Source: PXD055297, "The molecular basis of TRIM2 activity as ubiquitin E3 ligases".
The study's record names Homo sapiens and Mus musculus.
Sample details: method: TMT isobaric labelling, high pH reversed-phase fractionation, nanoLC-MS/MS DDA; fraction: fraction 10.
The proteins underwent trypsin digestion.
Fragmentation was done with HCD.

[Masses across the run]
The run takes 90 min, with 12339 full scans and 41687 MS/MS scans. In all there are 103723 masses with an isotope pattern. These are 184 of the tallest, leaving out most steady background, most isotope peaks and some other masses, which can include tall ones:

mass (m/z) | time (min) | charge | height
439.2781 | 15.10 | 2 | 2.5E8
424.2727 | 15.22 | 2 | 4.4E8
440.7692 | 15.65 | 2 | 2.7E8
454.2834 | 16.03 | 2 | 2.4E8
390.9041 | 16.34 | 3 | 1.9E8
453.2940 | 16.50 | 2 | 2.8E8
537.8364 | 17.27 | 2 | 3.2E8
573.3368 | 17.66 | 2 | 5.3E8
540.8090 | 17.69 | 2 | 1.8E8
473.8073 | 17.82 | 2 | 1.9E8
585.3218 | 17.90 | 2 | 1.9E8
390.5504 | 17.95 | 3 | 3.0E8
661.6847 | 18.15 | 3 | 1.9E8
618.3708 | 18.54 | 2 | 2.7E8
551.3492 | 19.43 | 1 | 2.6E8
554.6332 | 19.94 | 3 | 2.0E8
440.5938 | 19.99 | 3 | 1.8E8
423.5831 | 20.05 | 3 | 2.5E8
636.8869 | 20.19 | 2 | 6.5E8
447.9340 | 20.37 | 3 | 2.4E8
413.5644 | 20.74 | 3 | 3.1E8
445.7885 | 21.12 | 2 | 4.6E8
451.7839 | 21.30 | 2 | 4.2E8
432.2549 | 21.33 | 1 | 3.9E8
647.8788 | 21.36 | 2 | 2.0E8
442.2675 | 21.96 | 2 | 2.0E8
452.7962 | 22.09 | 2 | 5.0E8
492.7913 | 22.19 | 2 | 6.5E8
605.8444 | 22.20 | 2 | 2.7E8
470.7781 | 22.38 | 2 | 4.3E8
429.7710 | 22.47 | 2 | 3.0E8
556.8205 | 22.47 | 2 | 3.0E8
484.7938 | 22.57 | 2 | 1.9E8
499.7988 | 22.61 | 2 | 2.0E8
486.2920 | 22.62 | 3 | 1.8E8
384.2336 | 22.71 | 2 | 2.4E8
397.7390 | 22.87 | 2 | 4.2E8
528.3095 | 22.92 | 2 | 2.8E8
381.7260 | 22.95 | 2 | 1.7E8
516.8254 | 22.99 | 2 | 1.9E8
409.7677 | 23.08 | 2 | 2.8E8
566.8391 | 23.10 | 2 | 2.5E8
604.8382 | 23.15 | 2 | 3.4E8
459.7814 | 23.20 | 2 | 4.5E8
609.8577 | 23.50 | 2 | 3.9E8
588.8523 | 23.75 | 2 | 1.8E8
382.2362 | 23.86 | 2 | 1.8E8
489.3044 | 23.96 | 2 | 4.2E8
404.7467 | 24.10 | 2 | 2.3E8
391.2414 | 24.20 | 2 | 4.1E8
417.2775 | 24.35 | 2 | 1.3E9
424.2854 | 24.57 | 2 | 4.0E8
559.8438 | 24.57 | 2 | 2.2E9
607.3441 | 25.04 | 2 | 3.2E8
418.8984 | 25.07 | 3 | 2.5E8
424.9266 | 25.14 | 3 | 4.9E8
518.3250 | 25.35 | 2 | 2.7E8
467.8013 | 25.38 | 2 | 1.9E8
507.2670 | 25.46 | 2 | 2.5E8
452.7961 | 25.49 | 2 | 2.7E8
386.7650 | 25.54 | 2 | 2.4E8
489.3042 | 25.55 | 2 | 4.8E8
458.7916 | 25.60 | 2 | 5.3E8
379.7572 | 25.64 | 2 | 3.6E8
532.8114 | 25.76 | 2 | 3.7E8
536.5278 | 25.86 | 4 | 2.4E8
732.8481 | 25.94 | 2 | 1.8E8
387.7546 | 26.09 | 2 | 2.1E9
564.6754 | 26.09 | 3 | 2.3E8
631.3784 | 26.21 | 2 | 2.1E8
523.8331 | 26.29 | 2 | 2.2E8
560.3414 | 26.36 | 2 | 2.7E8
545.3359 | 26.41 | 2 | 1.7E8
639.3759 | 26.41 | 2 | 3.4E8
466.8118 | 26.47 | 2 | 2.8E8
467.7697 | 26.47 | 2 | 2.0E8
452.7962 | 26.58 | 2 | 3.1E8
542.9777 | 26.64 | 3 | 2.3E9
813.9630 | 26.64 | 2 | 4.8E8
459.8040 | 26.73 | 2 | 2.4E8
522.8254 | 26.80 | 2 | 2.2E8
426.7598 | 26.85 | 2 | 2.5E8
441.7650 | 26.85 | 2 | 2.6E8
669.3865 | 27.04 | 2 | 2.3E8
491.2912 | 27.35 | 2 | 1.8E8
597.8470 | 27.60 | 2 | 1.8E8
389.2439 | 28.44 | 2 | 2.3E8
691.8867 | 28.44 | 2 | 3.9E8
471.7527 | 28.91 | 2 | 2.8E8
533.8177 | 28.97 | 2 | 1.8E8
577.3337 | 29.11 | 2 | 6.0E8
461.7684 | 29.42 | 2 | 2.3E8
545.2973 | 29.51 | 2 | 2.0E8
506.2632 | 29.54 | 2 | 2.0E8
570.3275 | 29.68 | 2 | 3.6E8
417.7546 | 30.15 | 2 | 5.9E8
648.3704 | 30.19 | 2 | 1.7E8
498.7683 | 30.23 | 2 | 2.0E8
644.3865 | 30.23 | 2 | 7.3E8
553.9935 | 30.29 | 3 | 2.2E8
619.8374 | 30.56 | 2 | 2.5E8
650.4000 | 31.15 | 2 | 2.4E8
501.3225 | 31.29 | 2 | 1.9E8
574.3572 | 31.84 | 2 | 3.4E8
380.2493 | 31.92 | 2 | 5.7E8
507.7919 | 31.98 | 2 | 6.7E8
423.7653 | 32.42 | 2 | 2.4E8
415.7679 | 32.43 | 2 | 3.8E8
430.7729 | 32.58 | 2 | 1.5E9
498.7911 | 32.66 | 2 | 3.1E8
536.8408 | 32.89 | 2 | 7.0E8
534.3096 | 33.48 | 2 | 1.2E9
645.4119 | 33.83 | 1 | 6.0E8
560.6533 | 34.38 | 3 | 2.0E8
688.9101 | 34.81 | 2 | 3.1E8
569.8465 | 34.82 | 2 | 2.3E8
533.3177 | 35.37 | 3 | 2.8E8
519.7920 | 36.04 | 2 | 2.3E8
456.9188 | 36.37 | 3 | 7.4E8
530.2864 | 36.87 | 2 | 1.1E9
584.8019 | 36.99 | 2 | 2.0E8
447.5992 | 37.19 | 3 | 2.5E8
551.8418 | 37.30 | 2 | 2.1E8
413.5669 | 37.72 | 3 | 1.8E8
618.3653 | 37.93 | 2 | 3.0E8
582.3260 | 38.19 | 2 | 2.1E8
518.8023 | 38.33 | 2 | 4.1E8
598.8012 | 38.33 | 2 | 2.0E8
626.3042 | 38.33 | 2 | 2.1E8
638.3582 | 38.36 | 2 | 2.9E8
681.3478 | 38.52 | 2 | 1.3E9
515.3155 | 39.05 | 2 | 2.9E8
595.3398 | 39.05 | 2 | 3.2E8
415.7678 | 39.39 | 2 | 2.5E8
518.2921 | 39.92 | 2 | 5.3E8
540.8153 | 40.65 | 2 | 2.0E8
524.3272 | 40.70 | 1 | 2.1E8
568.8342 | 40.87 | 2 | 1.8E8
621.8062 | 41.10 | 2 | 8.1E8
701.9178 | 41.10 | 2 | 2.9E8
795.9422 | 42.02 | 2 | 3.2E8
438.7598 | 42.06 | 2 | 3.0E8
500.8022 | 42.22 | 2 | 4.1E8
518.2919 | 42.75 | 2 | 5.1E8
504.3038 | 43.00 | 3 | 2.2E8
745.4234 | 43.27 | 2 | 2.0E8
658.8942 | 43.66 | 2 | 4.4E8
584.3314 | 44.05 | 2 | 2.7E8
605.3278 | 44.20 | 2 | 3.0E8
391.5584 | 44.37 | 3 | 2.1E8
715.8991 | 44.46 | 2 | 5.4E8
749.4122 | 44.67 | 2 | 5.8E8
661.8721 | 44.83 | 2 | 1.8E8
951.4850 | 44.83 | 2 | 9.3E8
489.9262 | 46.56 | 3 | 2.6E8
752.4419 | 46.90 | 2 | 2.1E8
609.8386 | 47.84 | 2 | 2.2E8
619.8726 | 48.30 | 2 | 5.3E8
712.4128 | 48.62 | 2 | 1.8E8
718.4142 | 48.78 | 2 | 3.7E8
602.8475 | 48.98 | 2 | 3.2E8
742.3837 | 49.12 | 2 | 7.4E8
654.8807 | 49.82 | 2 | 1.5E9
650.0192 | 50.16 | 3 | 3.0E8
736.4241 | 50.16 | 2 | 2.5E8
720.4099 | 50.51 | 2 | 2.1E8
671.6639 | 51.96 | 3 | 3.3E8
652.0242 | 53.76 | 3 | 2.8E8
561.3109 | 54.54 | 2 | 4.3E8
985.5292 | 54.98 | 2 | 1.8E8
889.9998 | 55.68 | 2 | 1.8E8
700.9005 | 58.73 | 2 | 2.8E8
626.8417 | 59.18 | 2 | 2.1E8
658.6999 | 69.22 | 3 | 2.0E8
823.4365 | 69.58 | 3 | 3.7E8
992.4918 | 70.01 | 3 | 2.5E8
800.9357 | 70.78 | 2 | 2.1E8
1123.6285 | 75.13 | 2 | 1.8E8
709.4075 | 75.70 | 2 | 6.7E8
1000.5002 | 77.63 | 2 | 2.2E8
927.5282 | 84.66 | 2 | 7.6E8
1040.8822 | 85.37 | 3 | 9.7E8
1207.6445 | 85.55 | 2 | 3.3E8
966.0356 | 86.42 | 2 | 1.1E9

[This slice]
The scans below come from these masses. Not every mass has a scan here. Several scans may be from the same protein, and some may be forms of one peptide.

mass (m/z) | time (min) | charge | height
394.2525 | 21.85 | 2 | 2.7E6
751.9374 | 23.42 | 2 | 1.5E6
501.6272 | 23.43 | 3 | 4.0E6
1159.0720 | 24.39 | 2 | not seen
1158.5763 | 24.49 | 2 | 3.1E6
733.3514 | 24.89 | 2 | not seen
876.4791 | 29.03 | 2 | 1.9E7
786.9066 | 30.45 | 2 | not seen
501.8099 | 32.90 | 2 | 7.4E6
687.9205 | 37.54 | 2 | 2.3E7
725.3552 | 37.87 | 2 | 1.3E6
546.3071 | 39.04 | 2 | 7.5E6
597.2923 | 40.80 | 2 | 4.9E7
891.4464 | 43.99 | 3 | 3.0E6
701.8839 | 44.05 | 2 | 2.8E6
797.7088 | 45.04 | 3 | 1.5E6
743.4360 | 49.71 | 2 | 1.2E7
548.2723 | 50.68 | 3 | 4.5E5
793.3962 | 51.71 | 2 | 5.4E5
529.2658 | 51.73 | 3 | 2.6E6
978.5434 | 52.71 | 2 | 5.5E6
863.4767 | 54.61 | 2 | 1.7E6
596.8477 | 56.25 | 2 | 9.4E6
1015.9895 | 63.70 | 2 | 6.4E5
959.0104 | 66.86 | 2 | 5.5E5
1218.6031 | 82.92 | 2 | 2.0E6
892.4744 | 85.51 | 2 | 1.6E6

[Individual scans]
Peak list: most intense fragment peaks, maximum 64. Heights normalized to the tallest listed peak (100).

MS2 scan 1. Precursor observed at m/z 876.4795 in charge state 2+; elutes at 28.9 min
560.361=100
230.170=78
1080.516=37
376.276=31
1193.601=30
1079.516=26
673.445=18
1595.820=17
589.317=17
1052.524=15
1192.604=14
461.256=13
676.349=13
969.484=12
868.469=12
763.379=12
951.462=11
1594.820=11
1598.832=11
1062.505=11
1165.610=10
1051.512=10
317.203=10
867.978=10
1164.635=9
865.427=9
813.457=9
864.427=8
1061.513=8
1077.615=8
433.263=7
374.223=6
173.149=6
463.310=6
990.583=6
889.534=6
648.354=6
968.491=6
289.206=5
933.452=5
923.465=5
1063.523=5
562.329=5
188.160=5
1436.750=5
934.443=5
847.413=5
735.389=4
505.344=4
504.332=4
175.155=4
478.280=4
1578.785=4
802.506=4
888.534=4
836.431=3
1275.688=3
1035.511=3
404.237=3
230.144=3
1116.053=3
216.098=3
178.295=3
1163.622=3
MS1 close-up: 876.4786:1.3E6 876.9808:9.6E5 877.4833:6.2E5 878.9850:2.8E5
Peak identities:
y1+ 376.276
y2+ 463.310
y3+ 560.361
y4+ 673.445
y6+ 888.534
b1+ 317.203
b2+ 374.223
b3+ 461.256
b4+ 589.317
b5+ 676.349
b6+ 763.379
b7+ 864.427
b8+ 951.462
b9+ 1079.516
b10+ 1192.604
b8-H2O+ 933.452
b8-NH3+ 934.443
b9-H2O+ 1061.513
a1+ 289.206
a3+ 433.263
a5+ 648.354
a6+ 735.389
a7+ 836.431
a8+ 923.465
precursor-NH3++ 867.978
int. SQ 216.098
intact tag 230.170
Possible peptides:
  [+229.1629]-SGSQSSTSQLPSK[+229.1629]	99%

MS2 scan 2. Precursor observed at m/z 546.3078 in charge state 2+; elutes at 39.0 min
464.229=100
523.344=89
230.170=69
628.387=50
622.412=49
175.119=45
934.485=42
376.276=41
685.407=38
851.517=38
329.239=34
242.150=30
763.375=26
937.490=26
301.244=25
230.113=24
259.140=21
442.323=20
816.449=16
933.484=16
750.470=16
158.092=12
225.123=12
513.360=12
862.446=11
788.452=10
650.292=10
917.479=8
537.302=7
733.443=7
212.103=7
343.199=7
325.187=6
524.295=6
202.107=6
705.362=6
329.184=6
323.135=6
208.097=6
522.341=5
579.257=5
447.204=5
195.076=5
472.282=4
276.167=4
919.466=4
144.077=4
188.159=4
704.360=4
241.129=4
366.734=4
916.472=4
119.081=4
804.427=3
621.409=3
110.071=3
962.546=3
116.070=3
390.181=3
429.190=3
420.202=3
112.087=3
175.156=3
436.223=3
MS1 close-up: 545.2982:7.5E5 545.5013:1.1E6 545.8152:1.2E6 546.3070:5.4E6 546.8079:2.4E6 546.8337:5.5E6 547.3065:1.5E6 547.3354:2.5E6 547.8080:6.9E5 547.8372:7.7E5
Peak identities:
y1+ 175.119
y2+ 276.167
y4+ 464.229
y5+ 579.257
y6+ 650.292
y7+ 763.375
b1+ 329.239
b2+ 442.323
b3+ 513.360
b4+ 628.387
b5+ 685.407
b6+ 816.449
y1-NH3+ 158.092
y2-NH3+ 259.140
y3-NH3+ 390.181
y4-NH3+ 447.204
a1+ 301.244
a6+ 788.452
precursor-H2O++ 537.302
imm. R-NH3 112.087
intact tag 230.170
Possible peptides:
  [+229.1629]-VLADGMTR	99%

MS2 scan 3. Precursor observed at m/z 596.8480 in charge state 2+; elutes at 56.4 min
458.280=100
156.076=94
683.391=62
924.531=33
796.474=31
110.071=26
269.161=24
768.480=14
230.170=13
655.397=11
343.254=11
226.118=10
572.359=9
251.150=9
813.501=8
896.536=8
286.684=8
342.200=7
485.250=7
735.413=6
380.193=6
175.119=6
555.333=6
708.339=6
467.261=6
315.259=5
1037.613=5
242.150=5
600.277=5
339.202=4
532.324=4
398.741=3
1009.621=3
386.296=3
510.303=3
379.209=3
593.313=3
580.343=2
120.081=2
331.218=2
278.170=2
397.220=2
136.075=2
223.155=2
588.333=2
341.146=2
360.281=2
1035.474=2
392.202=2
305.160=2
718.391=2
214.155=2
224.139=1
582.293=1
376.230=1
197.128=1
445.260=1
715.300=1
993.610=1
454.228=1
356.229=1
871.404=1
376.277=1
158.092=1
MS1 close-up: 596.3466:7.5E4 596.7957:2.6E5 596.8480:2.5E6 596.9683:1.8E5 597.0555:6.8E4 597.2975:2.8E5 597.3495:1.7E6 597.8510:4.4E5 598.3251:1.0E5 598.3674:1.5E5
Peak identities:
y1+ 156.076
y2+ 269.161
y3+ 397.220
y4+ 510.303
y6+ 735.413
b1+ 343.254
b2+ 458.280
b3+ 555.333
b4+ 683.391
b5+ 796.474
b6+ 924.531
b7+ 1037.613
y2-H2O+ 251.150
y3-H2O+ 379.209
y3-NH3+ 380.193
y6-NH3+ 718.391
a1+ 315.259
a4+ 655.397
a5+ 768.480
a6+ 896.536
a7+ 1009.621
precursor-NH3++ 588.333
int. QL-CO 214.155
int. PQ 226.118
int. QL 242.150
int. PQL 339.202
int. DPQ 341.146
int. DPQL 454.228
int. PQLQ 467.261
int. PQLQL 580.343
imm. H 110.071
intact tag 230.170
Possible peptides:
  [+229.1629]-LDPQLQLH	99%

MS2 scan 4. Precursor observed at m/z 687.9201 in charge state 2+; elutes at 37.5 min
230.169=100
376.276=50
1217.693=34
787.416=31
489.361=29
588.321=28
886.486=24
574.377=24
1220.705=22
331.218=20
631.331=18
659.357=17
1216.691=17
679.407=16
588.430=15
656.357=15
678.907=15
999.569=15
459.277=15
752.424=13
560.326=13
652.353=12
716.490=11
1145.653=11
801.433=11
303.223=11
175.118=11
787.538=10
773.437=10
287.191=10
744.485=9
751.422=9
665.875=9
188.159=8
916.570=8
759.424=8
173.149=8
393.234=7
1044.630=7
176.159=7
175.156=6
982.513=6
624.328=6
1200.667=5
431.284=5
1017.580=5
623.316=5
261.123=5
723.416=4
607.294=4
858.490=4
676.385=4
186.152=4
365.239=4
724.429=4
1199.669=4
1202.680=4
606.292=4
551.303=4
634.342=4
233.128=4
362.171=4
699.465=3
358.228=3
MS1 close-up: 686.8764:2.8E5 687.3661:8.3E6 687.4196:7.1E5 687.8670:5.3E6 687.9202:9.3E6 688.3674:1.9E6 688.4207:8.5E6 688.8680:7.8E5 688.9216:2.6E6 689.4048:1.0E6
Peak identities:
y1+ 376.276
y2+ 489.361
y3+ 588.430
y4+ 716.490
y6+ 916.570
y7+ 1044.630
b1+ 331.218
b2+ 459.277
b3+ 588.321
b4+ 659.357
b5+ 787.416
b6+ 886.486
b7+ 999.569
y4-NH3+ 699.465
a1+ 303.223
a2+ 431.284
a3+ 560.326
a5+ 759.424
a6+ 858.490
precursor-NH3++ 679.407
intact tag 230.169
Possible peptides:
  [+229.1629]-TQEAQVLK[+229.1629]	99%

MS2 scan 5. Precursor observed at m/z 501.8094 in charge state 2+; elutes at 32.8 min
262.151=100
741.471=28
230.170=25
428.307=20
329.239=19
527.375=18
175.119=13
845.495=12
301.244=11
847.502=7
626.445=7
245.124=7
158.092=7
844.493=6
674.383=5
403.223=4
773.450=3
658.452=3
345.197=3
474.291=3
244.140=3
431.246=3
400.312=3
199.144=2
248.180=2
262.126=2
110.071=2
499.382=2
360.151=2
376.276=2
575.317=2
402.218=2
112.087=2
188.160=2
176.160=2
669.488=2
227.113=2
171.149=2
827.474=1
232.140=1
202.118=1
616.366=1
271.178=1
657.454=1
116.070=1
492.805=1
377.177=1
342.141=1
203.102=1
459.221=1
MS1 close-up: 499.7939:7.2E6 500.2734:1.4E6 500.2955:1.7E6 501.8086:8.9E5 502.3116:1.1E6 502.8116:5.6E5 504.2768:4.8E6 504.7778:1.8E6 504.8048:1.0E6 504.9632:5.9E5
Peak identities:
y1+ 175.119
y2+ 262.151
y3+ 377.177
y5+ 575.317
y6+ 674.383
b1+ 329.239
b2+ 428.307
b3+ 527.375
b4+ 626.445
b5+ 741.471
y1-NH3+ 158.092
y2-H2O+ 244.140
y2-NH3+ 245.124
y3-NH3+ 360.151
y4-NH3+ 459.221
a1+ 301.244
a2+ 400.312
a3+ 499.382
precursor-H2O++ 492.805
int. VV-CO 171.149
int. VV 199.144
imm. R-NH3 112.087
intact tag 230.170
Possible peptides:
  [+229.1629]-VVVVDSR	99%

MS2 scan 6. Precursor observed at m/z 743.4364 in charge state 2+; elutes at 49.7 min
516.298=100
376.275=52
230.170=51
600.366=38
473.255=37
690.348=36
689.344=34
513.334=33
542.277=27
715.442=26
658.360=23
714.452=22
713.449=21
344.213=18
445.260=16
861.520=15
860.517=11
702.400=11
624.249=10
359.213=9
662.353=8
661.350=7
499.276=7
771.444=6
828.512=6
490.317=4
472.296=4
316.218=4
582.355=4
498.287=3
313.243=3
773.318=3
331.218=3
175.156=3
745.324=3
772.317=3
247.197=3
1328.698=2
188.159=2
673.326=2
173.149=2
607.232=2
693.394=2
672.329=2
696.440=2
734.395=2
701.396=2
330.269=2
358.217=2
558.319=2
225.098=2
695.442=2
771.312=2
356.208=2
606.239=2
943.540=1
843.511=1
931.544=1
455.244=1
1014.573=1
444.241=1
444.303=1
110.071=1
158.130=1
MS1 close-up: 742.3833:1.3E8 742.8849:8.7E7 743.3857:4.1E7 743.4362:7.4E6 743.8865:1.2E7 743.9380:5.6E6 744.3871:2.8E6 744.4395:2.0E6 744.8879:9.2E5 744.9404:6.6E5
Peak identities:
y1+ 376.275
y2+ 490.317
y4++ 358.217
y5+ 828.512
y6+ 943.540
y7+ 1014.573
b1+ 359.213
b2+ 472.296
b4+ 658.360
b5+ 771.444
y3-H2O+ 600.366
y7-NH3++ 499.276
a1+ 331.218
a2+ 444.303
intact tag 230.170
Possible peptides:
  [+229.1629]-ELADLPQNK[+229.1629]	99%

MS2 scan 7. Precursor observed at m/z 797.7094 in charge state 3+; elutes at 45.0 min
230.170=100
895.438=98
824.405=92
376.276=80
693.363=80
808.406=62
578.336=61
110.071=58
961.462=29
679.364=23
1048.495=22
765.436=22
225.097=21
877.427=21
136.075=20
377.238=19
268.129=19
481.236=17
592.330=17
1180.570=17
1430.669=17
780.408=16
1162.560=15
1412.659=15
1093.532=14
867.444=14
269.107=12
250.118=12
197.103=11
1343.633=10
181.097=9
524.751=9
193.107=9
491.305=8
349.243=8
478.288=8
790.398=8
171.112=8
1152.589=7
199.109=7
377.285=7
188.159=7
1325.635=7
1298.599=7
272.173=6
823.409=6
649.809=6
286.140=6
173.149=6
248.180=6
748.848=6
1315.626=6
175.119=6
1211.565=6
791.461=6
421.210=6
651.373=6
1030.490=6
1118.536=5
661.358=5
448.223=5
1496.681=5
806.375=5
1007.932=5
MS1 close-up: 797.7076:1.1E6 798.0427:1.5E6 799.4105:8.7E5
Peak identities:
y1+ 376.276
y2+ 491.305
y3+ 578.336
y4+ 693.363
y5+ 824.405
y6+ 961.462
y6++ 481.236
y7+ 1048.495
y7++ 524.751
y8+ 1211.565
y9+ 1298.599
y11+ 1496.681
y11++ 748.848
b1+ 377.238
b2+ 478.288
b3+ 592.330
b4+ 679.364
b5+ 808.406
b6+ 895.438
b8+ 1093.532
b9+ 1180.570
b10+ 1343.633
b11+ 1430.669
y7-H2O+ 1030.490
b4-H2O+ 661.358
b5-H2O+ 790.398
b6-H2O+ 877.427
b9-H2O+ 1162.560
b10-H2O+ 1325.635
b11-H2O+ 1412.659
a1+ 349.243
a5+ 780.408
a6+ 867.444
int. PT-CO 171.112
int. PT-H2O 181.097
int. SH-CO 197.103
int. PT 199.109
int. SH 225.097
int. SPT-H2O 268.129
int. HM 269.107
int. SPT 286.140
imm. H 110.071
imm. Y 136.075
intact tag 230.170
Possible peptides:
  [+229.1629]-FTNSESPTSYSHMDSDK[+229.1629]	99%

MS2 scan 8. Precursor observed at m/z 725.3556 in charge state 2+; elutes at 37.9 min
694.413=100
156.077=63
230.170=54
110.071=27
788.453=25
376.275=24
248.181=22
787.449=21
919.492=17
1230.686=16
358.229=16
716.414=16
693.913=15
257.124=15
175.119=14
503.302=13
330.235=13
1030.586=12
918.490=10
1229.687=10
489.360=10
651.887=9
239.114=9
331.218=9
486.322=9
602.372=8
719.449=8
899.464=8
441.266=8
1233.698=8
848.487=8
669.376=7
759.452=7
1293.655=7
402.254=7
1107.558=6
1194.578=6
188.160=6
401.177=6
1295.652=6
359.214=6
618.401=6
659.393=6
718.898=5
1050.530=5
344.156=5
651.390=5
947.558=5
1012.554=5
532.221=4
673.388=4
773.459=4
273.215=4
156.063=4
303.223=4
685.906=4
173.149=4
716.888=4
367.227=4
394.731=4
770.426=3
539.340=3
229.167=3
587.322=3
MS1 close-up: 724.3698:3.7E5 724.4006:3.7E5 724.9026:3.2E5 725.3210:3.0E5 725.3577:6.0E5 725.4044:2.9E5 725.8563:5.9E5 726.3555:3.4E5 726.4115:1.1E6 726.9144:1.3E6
Peak identities:
y1+ 156.077
y2+ 257.124
y3+ 344.156
y4+ 401.177
y5+ 532.221
b1+ 331.218
b2+ 402.254
b3+ 503.302
b4+ 602.372
b5+ 659.393
b6+ 716.414
b7+ 787.449
b8+ 918.490
y2-H2O+ 239.114
a1+ 303.223
a7+ 759.452
imm. H 110.071
intact tag 230.170
Possible peptides:
  [+229.1629]-TATVGGAMMGSTH	99%

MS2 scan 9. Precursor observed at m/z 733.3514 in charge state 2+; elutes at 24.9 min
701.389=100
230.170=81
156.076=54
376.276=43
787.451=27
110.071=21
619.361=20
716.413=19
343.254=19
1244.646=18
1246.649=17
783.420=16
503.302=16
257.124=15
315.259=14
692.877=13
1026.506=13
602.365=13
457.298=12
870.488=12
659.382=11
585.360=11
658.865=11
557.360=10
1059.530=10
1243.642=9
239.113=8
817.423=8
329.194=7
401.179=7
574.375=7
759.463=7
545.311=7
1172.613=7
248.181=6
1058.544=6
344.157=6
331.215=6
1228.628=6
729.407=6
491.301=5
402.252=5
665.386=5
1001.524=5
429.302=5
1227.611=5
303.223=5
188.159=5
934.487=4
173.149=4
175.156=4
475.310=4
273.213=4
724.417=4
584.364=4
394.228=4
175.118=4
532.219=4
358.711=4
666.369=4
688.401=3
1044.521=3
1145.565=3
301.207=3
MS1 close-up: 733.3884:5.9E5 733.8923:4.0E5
Relative to scan 8, the neutral mass is about 15.99 Da heavier. Recurring here: that scan's b4+, b6+, b7+, y1+, y2+, y3+, y4+ and y5+. Shifted by that mass: scan 8's b8+ to 934.487.
Peak identities:
y1+ 156.076
y2+ 257.124
y3+ 344.157
y4+ 401.179
y5+ 532.219
b1+ 331.215
b2+ 402.252
b3+ 503.302
b4+ 602.365
b6+ 716.413
b7+ 787.451
b8+ 934.487
y2-H2O+ 239.113
b4-H2O+ 584.364
b8-CH4SO+ 870.488
b9-CH4SO+ 1001.524
b10-CH4SO+ 1058.544
a1+ 303.223
a3+ 475.310
a4+ 574.375
imm. H 110.071
intact tag 230.170
Possible peptides:
  [+229.1629]-TATVGGAM[+15.9949]MGSTH	99%

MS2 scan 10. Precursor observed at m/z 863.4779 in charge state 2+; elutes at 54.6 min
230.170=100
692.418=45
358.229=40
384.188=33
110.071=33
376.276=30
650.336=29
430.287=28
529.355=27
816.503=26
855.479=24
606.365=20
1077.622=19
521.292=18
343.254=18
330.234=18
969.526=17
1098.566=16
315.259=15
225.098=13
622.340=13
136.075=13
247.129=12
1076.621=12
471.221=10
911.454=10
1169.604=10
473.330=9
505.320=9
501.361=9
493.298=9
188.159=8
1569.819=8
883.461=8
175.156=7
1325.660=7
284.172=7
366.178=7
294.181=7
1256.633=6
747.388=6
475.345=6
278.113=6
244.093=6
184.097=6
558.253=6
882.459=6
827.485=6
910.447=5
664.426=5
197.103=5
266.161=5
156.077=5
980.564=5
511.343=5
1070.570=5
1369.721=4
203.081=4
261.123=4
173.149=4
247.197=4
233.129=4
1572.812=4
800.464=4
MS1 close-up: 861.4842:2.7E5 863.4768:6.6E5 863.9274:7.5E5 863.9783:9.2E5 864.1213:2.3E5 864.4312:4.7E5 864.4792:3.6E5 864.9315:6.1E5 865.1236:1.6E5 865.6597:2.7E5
Peak identities:
y1+ 376.276
y2+ 505.320
y3+ 606.365
y5+ 816.503
y7+ 1076.621
b1+ 358.229
b2+ 521.292
b3+ 650.336
b4+ 747.388
b5+ 910.447
a1+ 330.234
a2+ 493.298
a3+ 622.340
a5+ 882.459
imm. Y 136.075
intact tag 230.170
Possible peptides:
  [+229.1629]-QYEPYPITEK[+229.1629]	99%

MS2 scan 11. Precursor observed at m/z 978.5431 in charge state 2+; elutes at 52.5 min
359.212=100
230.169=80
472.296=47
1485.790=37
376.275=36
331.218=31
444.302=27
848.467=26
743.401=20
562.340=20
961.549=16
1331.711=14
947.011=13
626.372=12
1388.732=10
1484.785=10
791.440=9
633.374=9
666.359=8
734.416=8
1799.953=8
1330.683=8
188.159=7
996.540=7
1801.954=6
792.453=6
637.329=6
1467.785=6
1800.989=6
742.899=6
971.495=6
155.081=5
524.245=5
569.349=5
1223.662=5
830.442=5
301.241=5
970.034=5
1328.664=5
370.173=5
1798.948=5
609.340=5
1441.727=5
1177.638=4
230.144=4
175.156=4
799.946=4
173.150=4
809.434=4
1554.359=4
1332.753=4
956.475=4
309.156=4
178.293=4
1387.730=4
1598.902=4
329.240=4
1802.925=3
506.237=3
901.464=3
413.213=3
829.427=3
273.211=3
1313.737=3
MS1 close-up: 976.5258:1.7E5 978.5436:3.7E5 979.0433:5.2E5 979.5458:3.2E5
Peak identities:
y1+ 376.275
y3+ 562.340
y4+ 633.374
y5+ 734.416
y6+ 791.440
y7+ 848.467
y8+ 961.549
y13+ 1387.730
y14+ 1484.785
y14++ 742.899
b1+ 359.212
b2+ 472.296
b3+ 569.349
b4+ 626.372
a1+ 331.218
a2+ 444.302
precursor-NH3++ 970.034
int. PG 155.081
int. PGPG 309.156
int. PGSQ 370.173
int. PGPGSQ 524.245
intact tag 230.169
Possible peptides:
  [+229.1629]-ELPGPGSQLGGTAGEK[+229.1629]	99%

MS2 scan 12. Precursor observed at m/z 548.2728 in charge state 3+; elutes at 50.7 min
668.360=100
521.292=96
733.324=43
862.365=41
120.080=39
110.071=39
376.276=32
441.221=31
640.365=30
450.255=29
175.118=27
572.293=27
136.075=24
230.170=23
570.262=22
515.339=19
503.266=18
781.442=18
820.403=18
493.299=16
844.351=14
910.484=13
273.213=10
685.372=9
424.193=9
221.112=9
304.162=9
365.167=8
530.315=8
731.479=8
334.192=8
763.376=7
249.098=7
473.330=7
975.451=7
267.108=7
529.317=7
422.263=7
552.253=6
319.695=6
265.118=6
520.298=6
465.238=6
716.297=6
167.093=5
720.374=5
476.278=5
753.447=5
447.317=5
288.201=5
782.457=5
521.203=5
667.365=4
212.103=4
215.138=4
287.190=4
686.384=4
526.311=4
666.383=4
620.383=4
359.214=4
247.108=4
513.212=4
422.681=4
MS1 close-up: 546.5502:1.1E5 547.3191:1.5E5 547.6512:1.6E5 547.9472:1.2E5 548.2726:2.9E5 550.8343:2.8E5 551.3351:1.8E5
Peak identities:
y1+ 175.118
y2+ 304.162
y3+ 441.221
y3++ 221.112
y4+ 570.262
y5+ 733.324
y6+ 862.365
y7+ 975.451
b1+ 287.190
b2+ 450.255
b3+ 521.292
b4+ 668.360
b5+ 781.442
b6+ 910.484
y3-NH3+ 424.193
y4-H2O+ 552.253
y5-NH3+ 716.297
y6-H2O+ 844.351
y6-H2O++ 422.681
a2+ 422.263
a3+ 493.299
a4+ 640.365
a5+ 753.447
int. EH-H2O 249.098
int. EH 267.108
imm. H 110.071
imm. F 120.080
imm. Y 136.075
intact tag 230.170
Possible peptides:
  [+229.1629]-GYAFIEYEHER	99%

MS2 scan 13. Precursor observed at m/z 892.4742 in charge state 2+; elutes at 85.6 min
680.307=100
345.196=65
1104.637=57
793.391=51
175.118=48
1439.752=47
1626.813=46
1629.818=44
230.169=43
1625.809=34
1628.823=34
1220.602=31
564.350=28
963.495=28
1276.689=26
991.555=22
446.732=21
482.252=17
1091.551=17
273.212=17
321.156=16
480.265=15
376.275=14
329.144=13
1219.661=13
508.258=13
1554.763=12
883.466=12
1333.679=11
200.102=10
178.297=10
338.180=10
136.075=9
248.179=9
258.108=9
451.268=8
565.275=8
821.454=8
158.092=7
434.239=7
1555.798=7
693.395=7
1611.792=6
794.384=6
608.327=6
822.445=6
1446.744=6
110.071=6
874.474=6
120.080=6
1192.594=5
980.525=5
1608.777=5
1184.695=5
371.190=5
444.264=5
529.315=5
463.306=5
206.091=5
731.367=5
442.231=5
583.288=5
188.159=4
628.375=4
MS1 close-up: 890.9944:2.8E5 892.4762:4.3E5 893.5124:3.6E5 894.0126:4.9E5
Peak identities:
y1+ 175.118
y2+ 338.180
y3+ 451.268
y4+ 564.350
y5+ 693.395
y6+ 821.454
y8+ 991.555
y9+ 1104.637
y10+ 1219.661
y11+ 1276.689
y12+ 1439.752
b1+ 345.196
b2+ 508.258
b3+ 565.275
b4+ 680.307
b5+ 793.391
b7+ 963.495
b8+ 1091.551
b9+ 1220.602
b10+ 1333.679
b11+ 1446.744
y1-NH3+ 158.092
y2-NH3+ 321.156
y3-NH3+ 434.239
y7-H2O+ 874.474
a2+ 480.265
a9+ 1192.594
precursor-H2O++ 883.466
int. AQ 200.102
int. QE 258.108
int. AQE 329.144
int. QEL 371.190
int. AQEL 442.231
imm. Y 136.075
intact tag 230.169
Possible peptides:
  [+229.1629]-DYGDIVAQELLYR	99%

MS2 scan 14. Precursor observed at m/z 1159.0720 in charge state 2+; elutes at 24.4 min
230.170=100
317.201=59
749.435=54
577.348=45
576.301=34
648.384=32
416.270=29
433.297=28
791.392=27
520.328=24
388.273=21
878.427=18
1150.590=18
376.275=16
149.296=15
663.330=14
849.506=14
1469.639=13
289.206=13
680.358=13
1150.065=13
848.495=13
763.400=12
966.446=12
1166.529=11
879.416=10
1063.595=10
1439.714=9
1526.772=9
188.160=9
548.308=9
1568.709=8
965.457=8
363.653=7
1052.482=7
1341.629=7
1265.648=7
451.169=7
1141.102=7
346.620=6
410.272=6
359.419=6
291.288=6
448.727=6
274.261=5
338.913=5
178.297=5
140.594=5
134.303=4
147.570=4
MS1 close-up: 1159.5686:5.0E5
Peak identities:
y1+ 376.275
y2+ 433.297
y3+ 520.328
y4+ 577.348
y5+ 648.384
y6+ 749.435
y7+ 848.495
y11+ 1265.648
y13+ 1439.714
b1+ 317.201
b2+ 416.270
b3+ 576.301
b4+ 663.330
b5+ 791.392
b6+ 878.427
b7+ 965.457
b8+ 1052.482
b9+ 1166.529
b12+ 1469.639
b13+ 1568.709
a1+ 289.206
a2+ 388.273
a3+ 548.308
a5+ 763.400
precursor-H2O++ 1150.065
intact tag 230.170
y7+ iso1 849.506
Possible peptides:
  [+229.1629]-SVC[+57.0215]SQSSSNSSQ[+0.9840]VTAGSGK[+229.1629]	45%
  [+229.1629]-SVC[+57.0215]SQSSSN[+0.9840]SSQVTAGSGK[+229.1629]	40%

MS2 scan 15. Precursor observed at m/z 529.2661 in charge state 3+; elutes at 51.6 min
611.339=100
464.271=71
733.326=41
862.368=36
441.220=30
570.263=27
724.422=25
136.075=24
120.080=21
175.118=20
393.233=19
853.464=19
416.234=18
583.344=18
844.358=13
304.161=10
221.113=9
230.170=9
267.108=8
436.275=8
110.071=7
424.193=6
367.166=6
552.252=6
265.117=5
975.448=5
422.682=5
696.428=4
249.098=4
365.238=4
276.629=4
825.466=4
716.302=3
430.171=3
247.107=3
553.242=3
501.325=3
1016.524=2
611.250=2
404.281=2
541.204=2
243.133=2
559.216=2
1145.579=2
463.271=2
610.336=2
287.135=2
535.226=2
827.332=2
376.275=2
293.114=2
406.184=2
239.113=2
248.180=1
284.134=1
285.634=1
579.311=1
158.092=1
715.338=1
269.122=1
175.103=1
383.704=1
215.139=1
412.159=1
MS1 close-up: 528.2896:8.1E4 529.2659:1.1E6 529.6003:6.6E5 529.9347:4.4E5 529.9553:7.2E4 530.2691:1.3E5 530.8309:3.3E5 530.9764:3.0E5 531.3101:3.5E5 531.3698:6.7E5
Relative to scan 12, the neutral mass is about 57.02 Da lighter. Recurring here: that scan's y1+, y2+, y3+, y3++, y4+, y5+, y6+ and y7+. Moved by the same mass: that scan's b2+ to 393.233 (b1+ here), b3+ to 464.271 (b2+ here), b4+ to 611.339 (b3+ here), b5+ to 724.422 (b4+ here), b6+ to 853.464 (b5+ here).
Peak identities:
y1+ 175.118
y2+ 304.161
y3+ 441.220
y3++ 221.113
y4+ 570.263
y4++ 285.634
y5+ 733.326
y5++ 367.166
y6+ 862.368
y7+ 975.448
b1+ 393.233
b2+ 464.271
b3+ 611.339
b4+ 724.422
b5+ 853.464
b6+ 1016.524
b7+ 1145.579
y1-NH3+ 158.092
y2-NH3+ 287.135
y3-NH3+ 424.193
y4-H2O+ 552.252
y4-NH3+ 553.242
y4-H2O++ 276.629
y5-NH3+ 716.302
y6-H2O+ 844.358
y6-H2O++ 422.682
a1+ 365.238
a2+ 436.275
a3+ 583.344
a4+ 696.428
a5+ 825.466
int. IE-CO 215.139
int. EH-CO 239.113
int. IE 243.133
int. EH-H2O 249.098
int. EY-CO 265.117
int. EH 267.108
int. EY 293.114
int. YEH-H2O 412.159
int. YEH 430.171
int. EYEH 559.216
imm. H 110.071
imm. F 120.080
imm. Y 136.075
intact tag 230.170
Possible peptides:
  [+229.1629]-YAFIEYEHER	99%

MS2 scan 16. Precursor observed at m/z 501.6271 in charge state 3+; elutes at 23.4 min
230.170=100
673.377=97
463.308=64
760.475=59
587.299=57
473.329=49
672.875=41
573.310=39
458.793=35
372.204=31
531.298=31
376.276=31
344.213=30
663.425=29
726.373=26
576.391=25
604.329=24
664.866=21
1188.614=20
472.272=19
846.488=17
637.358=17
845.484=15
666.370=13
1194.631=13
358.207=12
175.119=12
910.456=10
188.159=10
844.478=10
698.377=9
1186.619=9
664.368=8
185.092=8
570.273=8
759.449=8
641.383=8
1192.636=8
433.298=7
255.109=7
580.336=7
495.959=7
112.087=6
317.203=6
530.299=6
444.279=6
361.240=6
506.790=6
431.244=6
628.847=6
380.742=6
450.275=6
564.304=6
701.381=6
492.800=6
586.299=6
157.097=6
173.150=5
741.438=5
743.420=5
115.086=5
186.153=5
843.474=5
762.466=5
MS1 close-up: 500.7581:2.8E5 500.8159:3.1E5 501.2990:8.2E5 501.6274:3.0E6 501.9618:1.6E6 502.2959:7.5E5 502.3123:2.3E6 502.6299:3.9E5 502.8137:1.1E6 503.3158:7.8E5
Peak identities:
y1+ 376.276
y2+ 463.308
y3+ 576.391
y4+ 663.425
y5+ 760.475
y5++ 380.742
y6++ 458.793
y8++ 580.336
b1+ 344.213
b2+ 472.272
b3+ 587.299
b4++ 372.204
b8++ 564.304
y6-NH3++ 450.275
b3-NH3+ 570.273
b4-NH3+ 726.373
b6-NH3+ 910.456
a2+ 444.279
imm. R-NH3 112.087
intact tag 230.170
Possible peptides:
  [+229.1629]-NQDRPSLSK[+229.1629]	99%

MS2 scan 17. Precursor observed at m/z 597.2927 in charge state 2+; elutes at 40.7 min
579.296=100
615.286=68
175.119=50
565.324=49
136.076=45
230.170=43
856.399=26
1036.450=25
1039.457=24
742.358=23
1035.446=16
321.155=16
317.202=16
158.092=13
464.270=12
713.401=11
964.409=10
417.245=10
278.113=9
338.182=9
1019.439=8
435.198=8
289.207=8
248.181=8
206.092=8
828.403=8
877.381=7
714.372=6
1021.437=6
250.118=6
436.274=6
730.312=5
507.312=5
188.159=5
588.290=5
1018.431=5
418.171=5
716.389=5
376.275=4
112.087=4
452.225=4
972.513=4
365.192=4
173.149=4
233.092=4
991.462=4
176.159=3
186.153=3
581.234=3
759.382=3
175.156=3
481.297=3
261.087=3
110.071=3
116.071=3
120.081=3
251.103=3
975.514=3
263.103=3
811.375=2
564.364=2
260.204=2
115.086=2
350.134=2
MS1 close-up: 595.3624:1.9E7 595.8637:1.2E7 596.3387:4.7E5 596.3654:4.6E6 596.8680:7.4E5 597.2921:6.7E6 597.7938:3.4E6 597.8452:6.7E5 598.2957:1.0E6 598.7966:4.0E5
Peak identities:
y1+ 175.119
y2+ 338.182
y3+ 452.225
y4+ 615.286
y5+ 730.312
y6+ 877.381
b1+ 317.202
b2+ 464.270
b3+ 579.296
b4+ 742.358
b5+ 856.399
y1-NH3+ 158.092
y2-NH3+ 321.155
y3-NH3+ 435.198
a1+ 289.207
a2+ 436.274
a5+ 828.403
precursor-H2O++ 588.290
int. YN-CO 250.118
int. FD 263.103
int. YN 278.113
imm. R-NH3 112.087
imm. F 120.081
imm. Y 136.076
intact tag 230.170
Possible peptides:
  [+229.1629]-SFDYNYR	99%

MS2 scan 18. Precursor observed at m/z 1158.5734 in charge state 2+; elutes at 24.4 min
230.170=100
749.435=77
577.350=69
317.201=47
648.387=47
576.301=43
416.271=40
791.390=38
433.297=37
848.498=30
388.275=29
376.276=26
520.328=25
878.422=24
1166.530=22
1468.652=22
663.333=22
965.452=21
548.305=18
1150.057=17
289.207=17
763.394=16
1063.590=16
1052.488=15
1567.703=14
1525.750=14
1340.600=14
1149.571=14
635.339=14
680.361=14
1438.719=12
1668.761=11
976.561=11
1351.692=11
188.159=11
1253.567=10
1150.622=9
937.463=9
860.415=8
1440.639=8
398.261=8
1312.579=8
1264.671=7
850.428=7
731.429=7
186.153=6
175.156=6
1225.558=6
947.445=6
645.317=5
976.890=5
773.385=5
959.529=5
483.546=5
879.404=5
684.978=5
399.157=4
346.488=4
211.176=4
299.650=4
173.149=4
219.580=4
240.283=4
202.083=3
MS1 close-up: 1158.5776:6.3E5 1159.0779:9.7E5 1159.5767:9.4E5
Peak identities:
y1+ 376.276
y2+ 433.297
y3+ 520.328
y4+ 577.350
y5+ 648.387
y6+ 749.435
y7+ 848.498
y8+ 976.561
y9+ 1063.590
y10+ 1150.622
y11+ 1264.671
y12+ 1351.692
y13+ 1438.719
y14+ 1525.750
b1+ 317.201
b2+ 416.271
b3+ 576.301
b4+ 663.333
b5+ 791.390
b6+ 878.422
b7+ 965.452
b8+ 1052.488
b9+ 1166.530
b10+ 1253.567
b11+ 1340.600
b12+ 1468.652
b14+ 1668.761
y6-H2O+ 731.429
y8-NH3+ 959.529
b2-H2O+ 398.261
b4-H2O+ 645.317
b5-H2O+ 773.385
b6-H2O+ 860.415
b7-H2O+ 947.445
a1+ 289.207
a2+ 388.275
a3+ 548.305
a4+ 635.339
a5+ 763.394
a6+ 850.428
a7+ 937.463
a10+ 1225.558
precursor-H2O++ 1149.571
precursor-NH3++ 1150.057
int. SN 202.083
intact tag 230.170
Possible peptides:
  [+229.1629]-SVC[+57.0215]SQSSSNSSQVTAGSGK[+229.1629]	99%

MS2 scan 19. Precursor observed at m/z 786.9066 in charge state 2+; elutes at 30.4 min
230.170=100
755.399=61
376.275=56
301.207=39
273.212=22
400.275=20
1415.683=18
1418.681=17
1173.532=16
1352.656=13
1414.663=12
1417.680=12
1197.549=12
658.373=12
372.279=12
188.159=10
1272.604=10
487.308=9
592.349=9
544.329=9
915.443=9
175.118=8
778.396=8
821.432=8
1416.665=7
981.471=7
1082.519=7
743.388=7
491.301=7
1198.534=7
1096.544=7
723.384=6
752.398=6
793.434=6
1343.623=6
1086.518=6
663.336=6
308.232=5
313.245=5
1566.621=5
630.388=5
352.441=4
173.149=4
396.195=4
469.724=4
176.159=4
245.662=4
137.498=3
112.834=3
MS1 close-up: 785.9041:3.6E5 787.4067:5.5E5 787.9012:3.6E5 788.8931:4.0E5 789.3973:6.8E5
Peak identities:
y1+ 376.275
y2+ 491.301
y3+ 592.349
y5+ 915.443
y7+ 1086.518
y8+ 1173.532
y9+ 1272.604
b1+ 301.207
b2+ 400.275
b3+ 487.308
b4+ 544.329
b5+ 658.373
b6+ 821.432
b7+ 981.471
b8+ 1082.519
b9+ 1197.549
a1+ 273.212
a2+ 372.279
precursor-NH3++ 778.396
intact tag 230.170
Possible peptides:
  [+229.1629]-AVSGNYC[+57.0215]TDK[+229.1629]	99%

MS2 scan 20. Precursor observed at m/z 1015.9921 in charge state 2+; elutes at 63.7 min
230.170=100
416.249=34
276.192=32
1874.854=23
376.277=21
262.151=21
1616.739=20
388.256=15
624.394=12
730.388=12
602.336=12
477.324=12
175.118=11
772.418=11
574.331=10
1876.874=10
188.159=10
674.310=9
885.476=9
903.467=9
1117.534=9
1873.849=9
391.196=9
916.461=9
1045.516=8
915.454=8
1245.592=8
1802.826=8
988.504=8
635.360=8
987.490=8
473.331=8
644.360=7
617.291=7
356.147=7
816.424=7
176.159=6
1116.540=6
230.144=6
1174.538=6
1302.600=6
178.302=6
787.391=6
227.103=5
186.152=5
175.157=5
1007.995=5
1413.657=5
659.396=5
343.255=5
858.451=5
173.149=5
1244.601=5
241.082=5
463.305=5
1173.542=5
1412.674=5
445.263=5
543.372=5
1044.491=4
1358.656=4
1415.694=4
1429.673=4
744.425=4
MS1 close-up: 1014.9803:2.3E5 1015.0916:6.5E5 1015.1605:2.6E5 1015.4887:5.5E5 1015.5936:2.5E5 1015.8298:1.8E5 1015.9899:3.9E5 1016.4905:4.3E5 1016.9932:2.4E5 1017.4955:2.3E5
Peak identities:
y1+ 175.118
y2+ 262.151
y3+ 391.196
y5+ 617.291
y6+ 674.310
y7+ 787.391
y8+ 915.454
y9+ 1044.491
y10+ 1173.542
y12+ 1429.673
b1+ 416.249
b2+ 602.336
b3+ 730.388
b4+ 858.451
b5+ 987.490
b6+ 1116.540
b7+ 1244.601
a1+ 388.256
a2+ 574.331
int. PEE 356.147
intact tag 230.170
y8+ iso1 916.461
b6+ iso1 1117.534
y10+ iso1 1174.538
Possible peptides:
  [+229.1629]-WWQQEEQLGPEESR	99%

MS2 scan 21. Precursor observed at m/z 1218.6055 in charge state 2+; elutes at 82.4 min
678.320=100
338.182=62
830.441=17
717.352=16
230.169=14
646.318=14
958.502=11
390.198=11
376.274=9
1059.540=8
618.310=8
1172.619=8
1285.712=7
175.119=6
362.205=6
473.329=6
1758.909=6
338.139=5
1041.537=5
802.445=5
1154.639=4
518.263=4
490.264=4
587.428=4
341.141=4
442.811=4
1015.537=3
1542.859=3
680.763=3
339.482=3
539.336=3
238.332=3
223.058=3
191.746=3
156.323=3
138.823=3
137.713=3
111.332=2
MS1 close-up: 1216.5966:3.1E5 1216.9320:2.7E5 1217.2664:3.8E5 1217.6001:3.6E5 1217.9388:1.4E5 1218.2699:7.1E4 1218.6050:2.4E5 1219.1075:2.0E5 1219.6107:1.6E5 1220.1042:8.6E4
Peak identities:
y1+ 175.119
y2+ 338.182
y6+ 678.320
b1+ 390.198
b2+ 518.263
b3+ 646.318
b4+ 717.352
b5+ 830.441
b6+ 958.502
b7+ 1059.540
b8+ 1172.619
b9+ 1285.712
b13+ 1758.909
b7-H2O+ 1041.537
b8-H2O+ 1154.639
a1+ 362.205
a2+ 490.264
a5+ 802.445
intact tag 230.169
Possible peptides:
  [+229.1629]-C[+57.0215]QQALQTLIQETDPGADYR	99%

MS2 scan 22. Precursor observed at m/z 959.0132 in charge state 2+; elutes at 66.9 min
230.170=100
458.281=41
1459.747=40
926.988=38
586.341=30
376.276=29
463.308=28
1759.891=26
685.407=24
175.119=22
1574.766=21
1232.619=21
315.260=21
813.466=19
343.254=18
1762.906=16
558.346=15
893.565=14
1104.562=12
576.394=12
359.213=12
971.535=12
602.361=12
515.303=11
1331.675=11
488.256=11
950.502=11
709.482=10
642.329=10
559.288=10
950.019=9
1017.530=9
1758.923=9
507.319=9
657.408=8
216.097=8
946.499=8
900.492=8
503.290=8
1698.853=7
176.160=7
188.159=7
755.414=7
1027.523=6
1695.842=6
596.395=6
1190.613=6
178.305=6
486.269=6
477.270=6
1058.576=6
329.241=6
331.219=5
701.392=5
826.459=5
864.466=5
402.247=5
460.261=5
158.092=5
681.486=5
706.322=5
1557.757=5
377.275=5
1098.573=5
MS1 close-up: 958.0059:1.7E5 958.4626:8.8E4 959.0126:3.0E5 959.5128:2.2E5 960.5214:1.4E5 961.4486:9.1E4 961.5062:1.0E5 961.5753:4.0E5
Peak identities:
y1+ 175.119
y3+ 402.247
y4+ 503.290
y5+ 602.361
y8+ 946.499
y9+ 1017.530
y10+ 1104.562
y11+ 1232.619
y12+ 1331.675
y14+ 1459.747
y15+ 1574.766
b1+ 343.254
b2+ 458.281
b3+ 515.303
b4+ 586.341
b5+ 685.407
b6+ 813.466
b7+ 900.492
b8+ 971.535
b9+ 1058.576
y1-NH3+ 158.092
y4-NH3+ 486.269
y15-NH3+ 1557.757
a1+ 315.260
a4+ 558.346
a5+ 657.408
precursor-H2O++ 950.019
precursor-NH3++ 950.502
int. QS 216.097
intact tag 230.170
Possible peptides:
  [+229.1629]-IDGAVQSASQEVTNLR	99%

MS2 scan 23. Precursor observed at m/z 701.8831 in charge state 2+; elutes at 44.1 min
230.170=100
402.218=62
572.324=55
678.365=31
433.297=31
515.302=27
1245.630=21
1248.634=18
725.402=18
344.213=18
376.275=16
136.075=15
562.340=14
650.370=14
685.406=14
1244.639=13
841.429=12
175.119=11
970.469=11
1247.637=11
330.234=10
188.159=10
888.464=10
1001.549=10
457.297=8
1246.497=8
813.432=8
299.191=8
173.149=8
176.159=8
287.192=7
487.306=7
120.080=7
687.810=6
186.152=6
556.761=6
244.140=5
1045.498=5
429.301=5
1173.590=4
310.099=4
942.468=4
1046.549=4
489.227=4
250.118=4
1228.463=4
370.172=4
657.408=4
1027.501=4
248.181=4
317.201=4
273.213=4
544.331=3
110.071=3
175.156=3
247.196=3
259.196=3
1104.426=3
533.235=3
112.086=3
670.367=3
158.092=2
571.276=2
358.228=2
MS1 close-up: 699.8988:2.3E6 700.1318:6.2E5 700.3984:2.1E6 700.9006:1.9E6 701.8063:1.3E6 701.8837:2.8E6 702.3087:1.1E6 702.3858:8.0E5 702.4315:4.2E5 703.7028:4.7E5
Peak identities:
y1+ 376.275
y2+ 433.297
y3+ 562.340
y4+ 725.402
y5+ 888.464
y6+ 1001.549
b1+ 287.192
b2+ 402.218
b3+ 515.302
b4+ 678.365
b5+ 841.429
b6+ 970.469
b7+ 1027.501
y3-H2O+ 544.331
a1+ 259.196
a3+ 487.306
a4+ 650.370
a5+ 813.432
imm. Y 136.075
intact tag 230.170
Possible peptides:
  [+229.1629]-GDLYYEGK[+229.1629]	99%

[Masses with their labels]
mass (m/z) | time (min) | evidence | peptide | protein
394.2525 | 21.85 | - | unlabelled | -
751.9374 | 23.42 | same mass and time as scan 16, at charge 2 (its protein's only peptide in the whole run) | [+229.1629]-NQDRPSLSK[+229.1629] | Cers4 (rests on one peptide)
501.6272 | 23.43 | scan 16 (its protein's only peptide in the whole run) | [+229.1629]-NQDRPSLSK[+229.1629] | Cers4 (rests on one peptide)
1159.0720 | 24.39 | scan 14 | [+229.1629]-SVC[+57.0215]SQSSSNSSQ[+0.9840]VTAGSGK[+229.1629] (site uncertain) | Cdkn2aip
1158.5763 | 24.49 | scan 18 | [+229.1629]-SVC[+57.0215]SQSSSNSSQVTAGSGK[+229.1629] | Cdkn2aip
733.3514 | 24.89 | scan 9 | [+229.1629]-TATVGGAM[+15.9949]MGSTH | Sf3b2
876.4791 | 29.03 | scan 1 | [+229.1629]-SGSQSSTSQLPSK[+229.1629] | Cdkn2aip
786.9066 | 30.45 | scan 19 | [+229.1629]-AVSGNYC[+57.0215]TDK[+229.1629] | Hmgcr
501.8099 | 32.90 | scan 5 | [+229.1629]-VVVVDSR | Eif2b4
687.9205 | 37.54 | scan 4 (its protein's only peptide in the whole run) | [+229.1629]-TQEAQVLK[+229.1629] | Stmn3 (rests on one peptide)
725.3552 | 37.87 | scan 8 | [+229.1629]-TATVGGAMMGSTH | Sf3b2
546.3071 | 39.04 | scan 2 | [+229.1629]-VLADGMTR | Hmgcr
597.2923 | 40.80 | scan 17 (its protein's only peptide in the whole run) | [+229.1629]-SFDYNYR | Srsf10 (rests on one peptide)
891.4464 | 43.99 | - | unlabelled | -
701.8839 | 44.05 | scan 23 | [+229.1629]-GDLYYEGK[+229.1629] | Sf3b2
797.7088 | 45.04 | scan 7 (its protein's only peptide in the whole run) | [+229.1629]-FTNSESPTSYSHMDSDK[+229.1629] | Tor1aip2 (rests on one peptide)
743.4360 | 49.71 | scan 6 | [+229.1629]-ELADLPQNK[+229.1629] | Cdkn2aip
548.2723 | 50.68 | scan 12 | [+229.1629]-GYAFIEYEHER | Snrnp70
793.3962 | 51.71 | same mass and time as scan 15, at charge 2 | [+229.1629]-YAFIEYEHER | Snrnp70
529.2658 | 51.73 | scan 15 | [+229.1629]-YAFIEYEHER | Snrnp70
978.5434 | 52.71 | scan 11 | [+229.1629]-ELPGPGSQLGGTAGEK[+229.1629] | Eif2b4
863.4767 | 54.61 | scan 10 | [+229.1629]-QYEPYPITEK[+229.1629] | Chgb
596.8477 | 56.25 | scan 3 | [+229.1629]-LDPQLQLH | Glg1
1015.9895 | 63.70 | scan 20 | [+229.1629]-WWQQEEQLGPEESR | Chgb
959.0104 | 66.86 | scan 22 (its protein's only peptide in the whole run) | [+229.1629]-IDGAVQSASQEVTNLR | Kazn (rests on one peptide)
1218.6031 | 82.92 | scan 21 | [+229.1629]-C[+57.0215]QQALQTLIQETDPGADYR | Glg1
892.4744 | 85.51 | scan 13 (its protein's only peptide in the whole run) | [+229.1629]-DYGDIVAQELLYR | Mest (rests on one peptide)

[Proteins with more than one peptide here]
- Scans 1, 6, 14 and 18: 3 peptides of CDKN2A-interacting protein (Cdkn2aip, Q8BI72). These scans cover residues 204-222, 382-394 and 470-478 of its 563 residues.
- Scans 2 and 19: 2 peptides of 3-hydroxy-3-methylglutaryl-coenzyme A reductase (Hmgcr, Q01237). These scans cover residues 582-589 and 681-690 of its 887 residues.
- Scans 3 and 21: 2 peptides of Golgi apparatus protein 1 (Glg1, Q61543). These scans cover residues 476-494 and 997-1004 of its 1175 residues.
- Scans 5 and 11: 2 peptides of Translation initiation factor eIF2B subunit delta (Eif2b4, Q61749). These scans cover residues 75-90 and 359-365 of its 524 residues.
- Scans 8, 9 and 23: 2 peptides of Splicing factor 3B subunit 2 (Sf3b2, Q3UJB0). These scans cover residues 571-578 and 775-787 of its 878 residues.
- Scans 10 and 20: 2 peptides of Secretogranin-1 (Chgb, P16014). These scans cover residues 481-494 and 503-512 of its 677 residues.
- Scans 12 and 15: 2 peptides of U1 small nuclear ribonucleoprotein 70 kDa (Snrnp70, Q62376). These scans cover residues 145-155 of its 448 residues.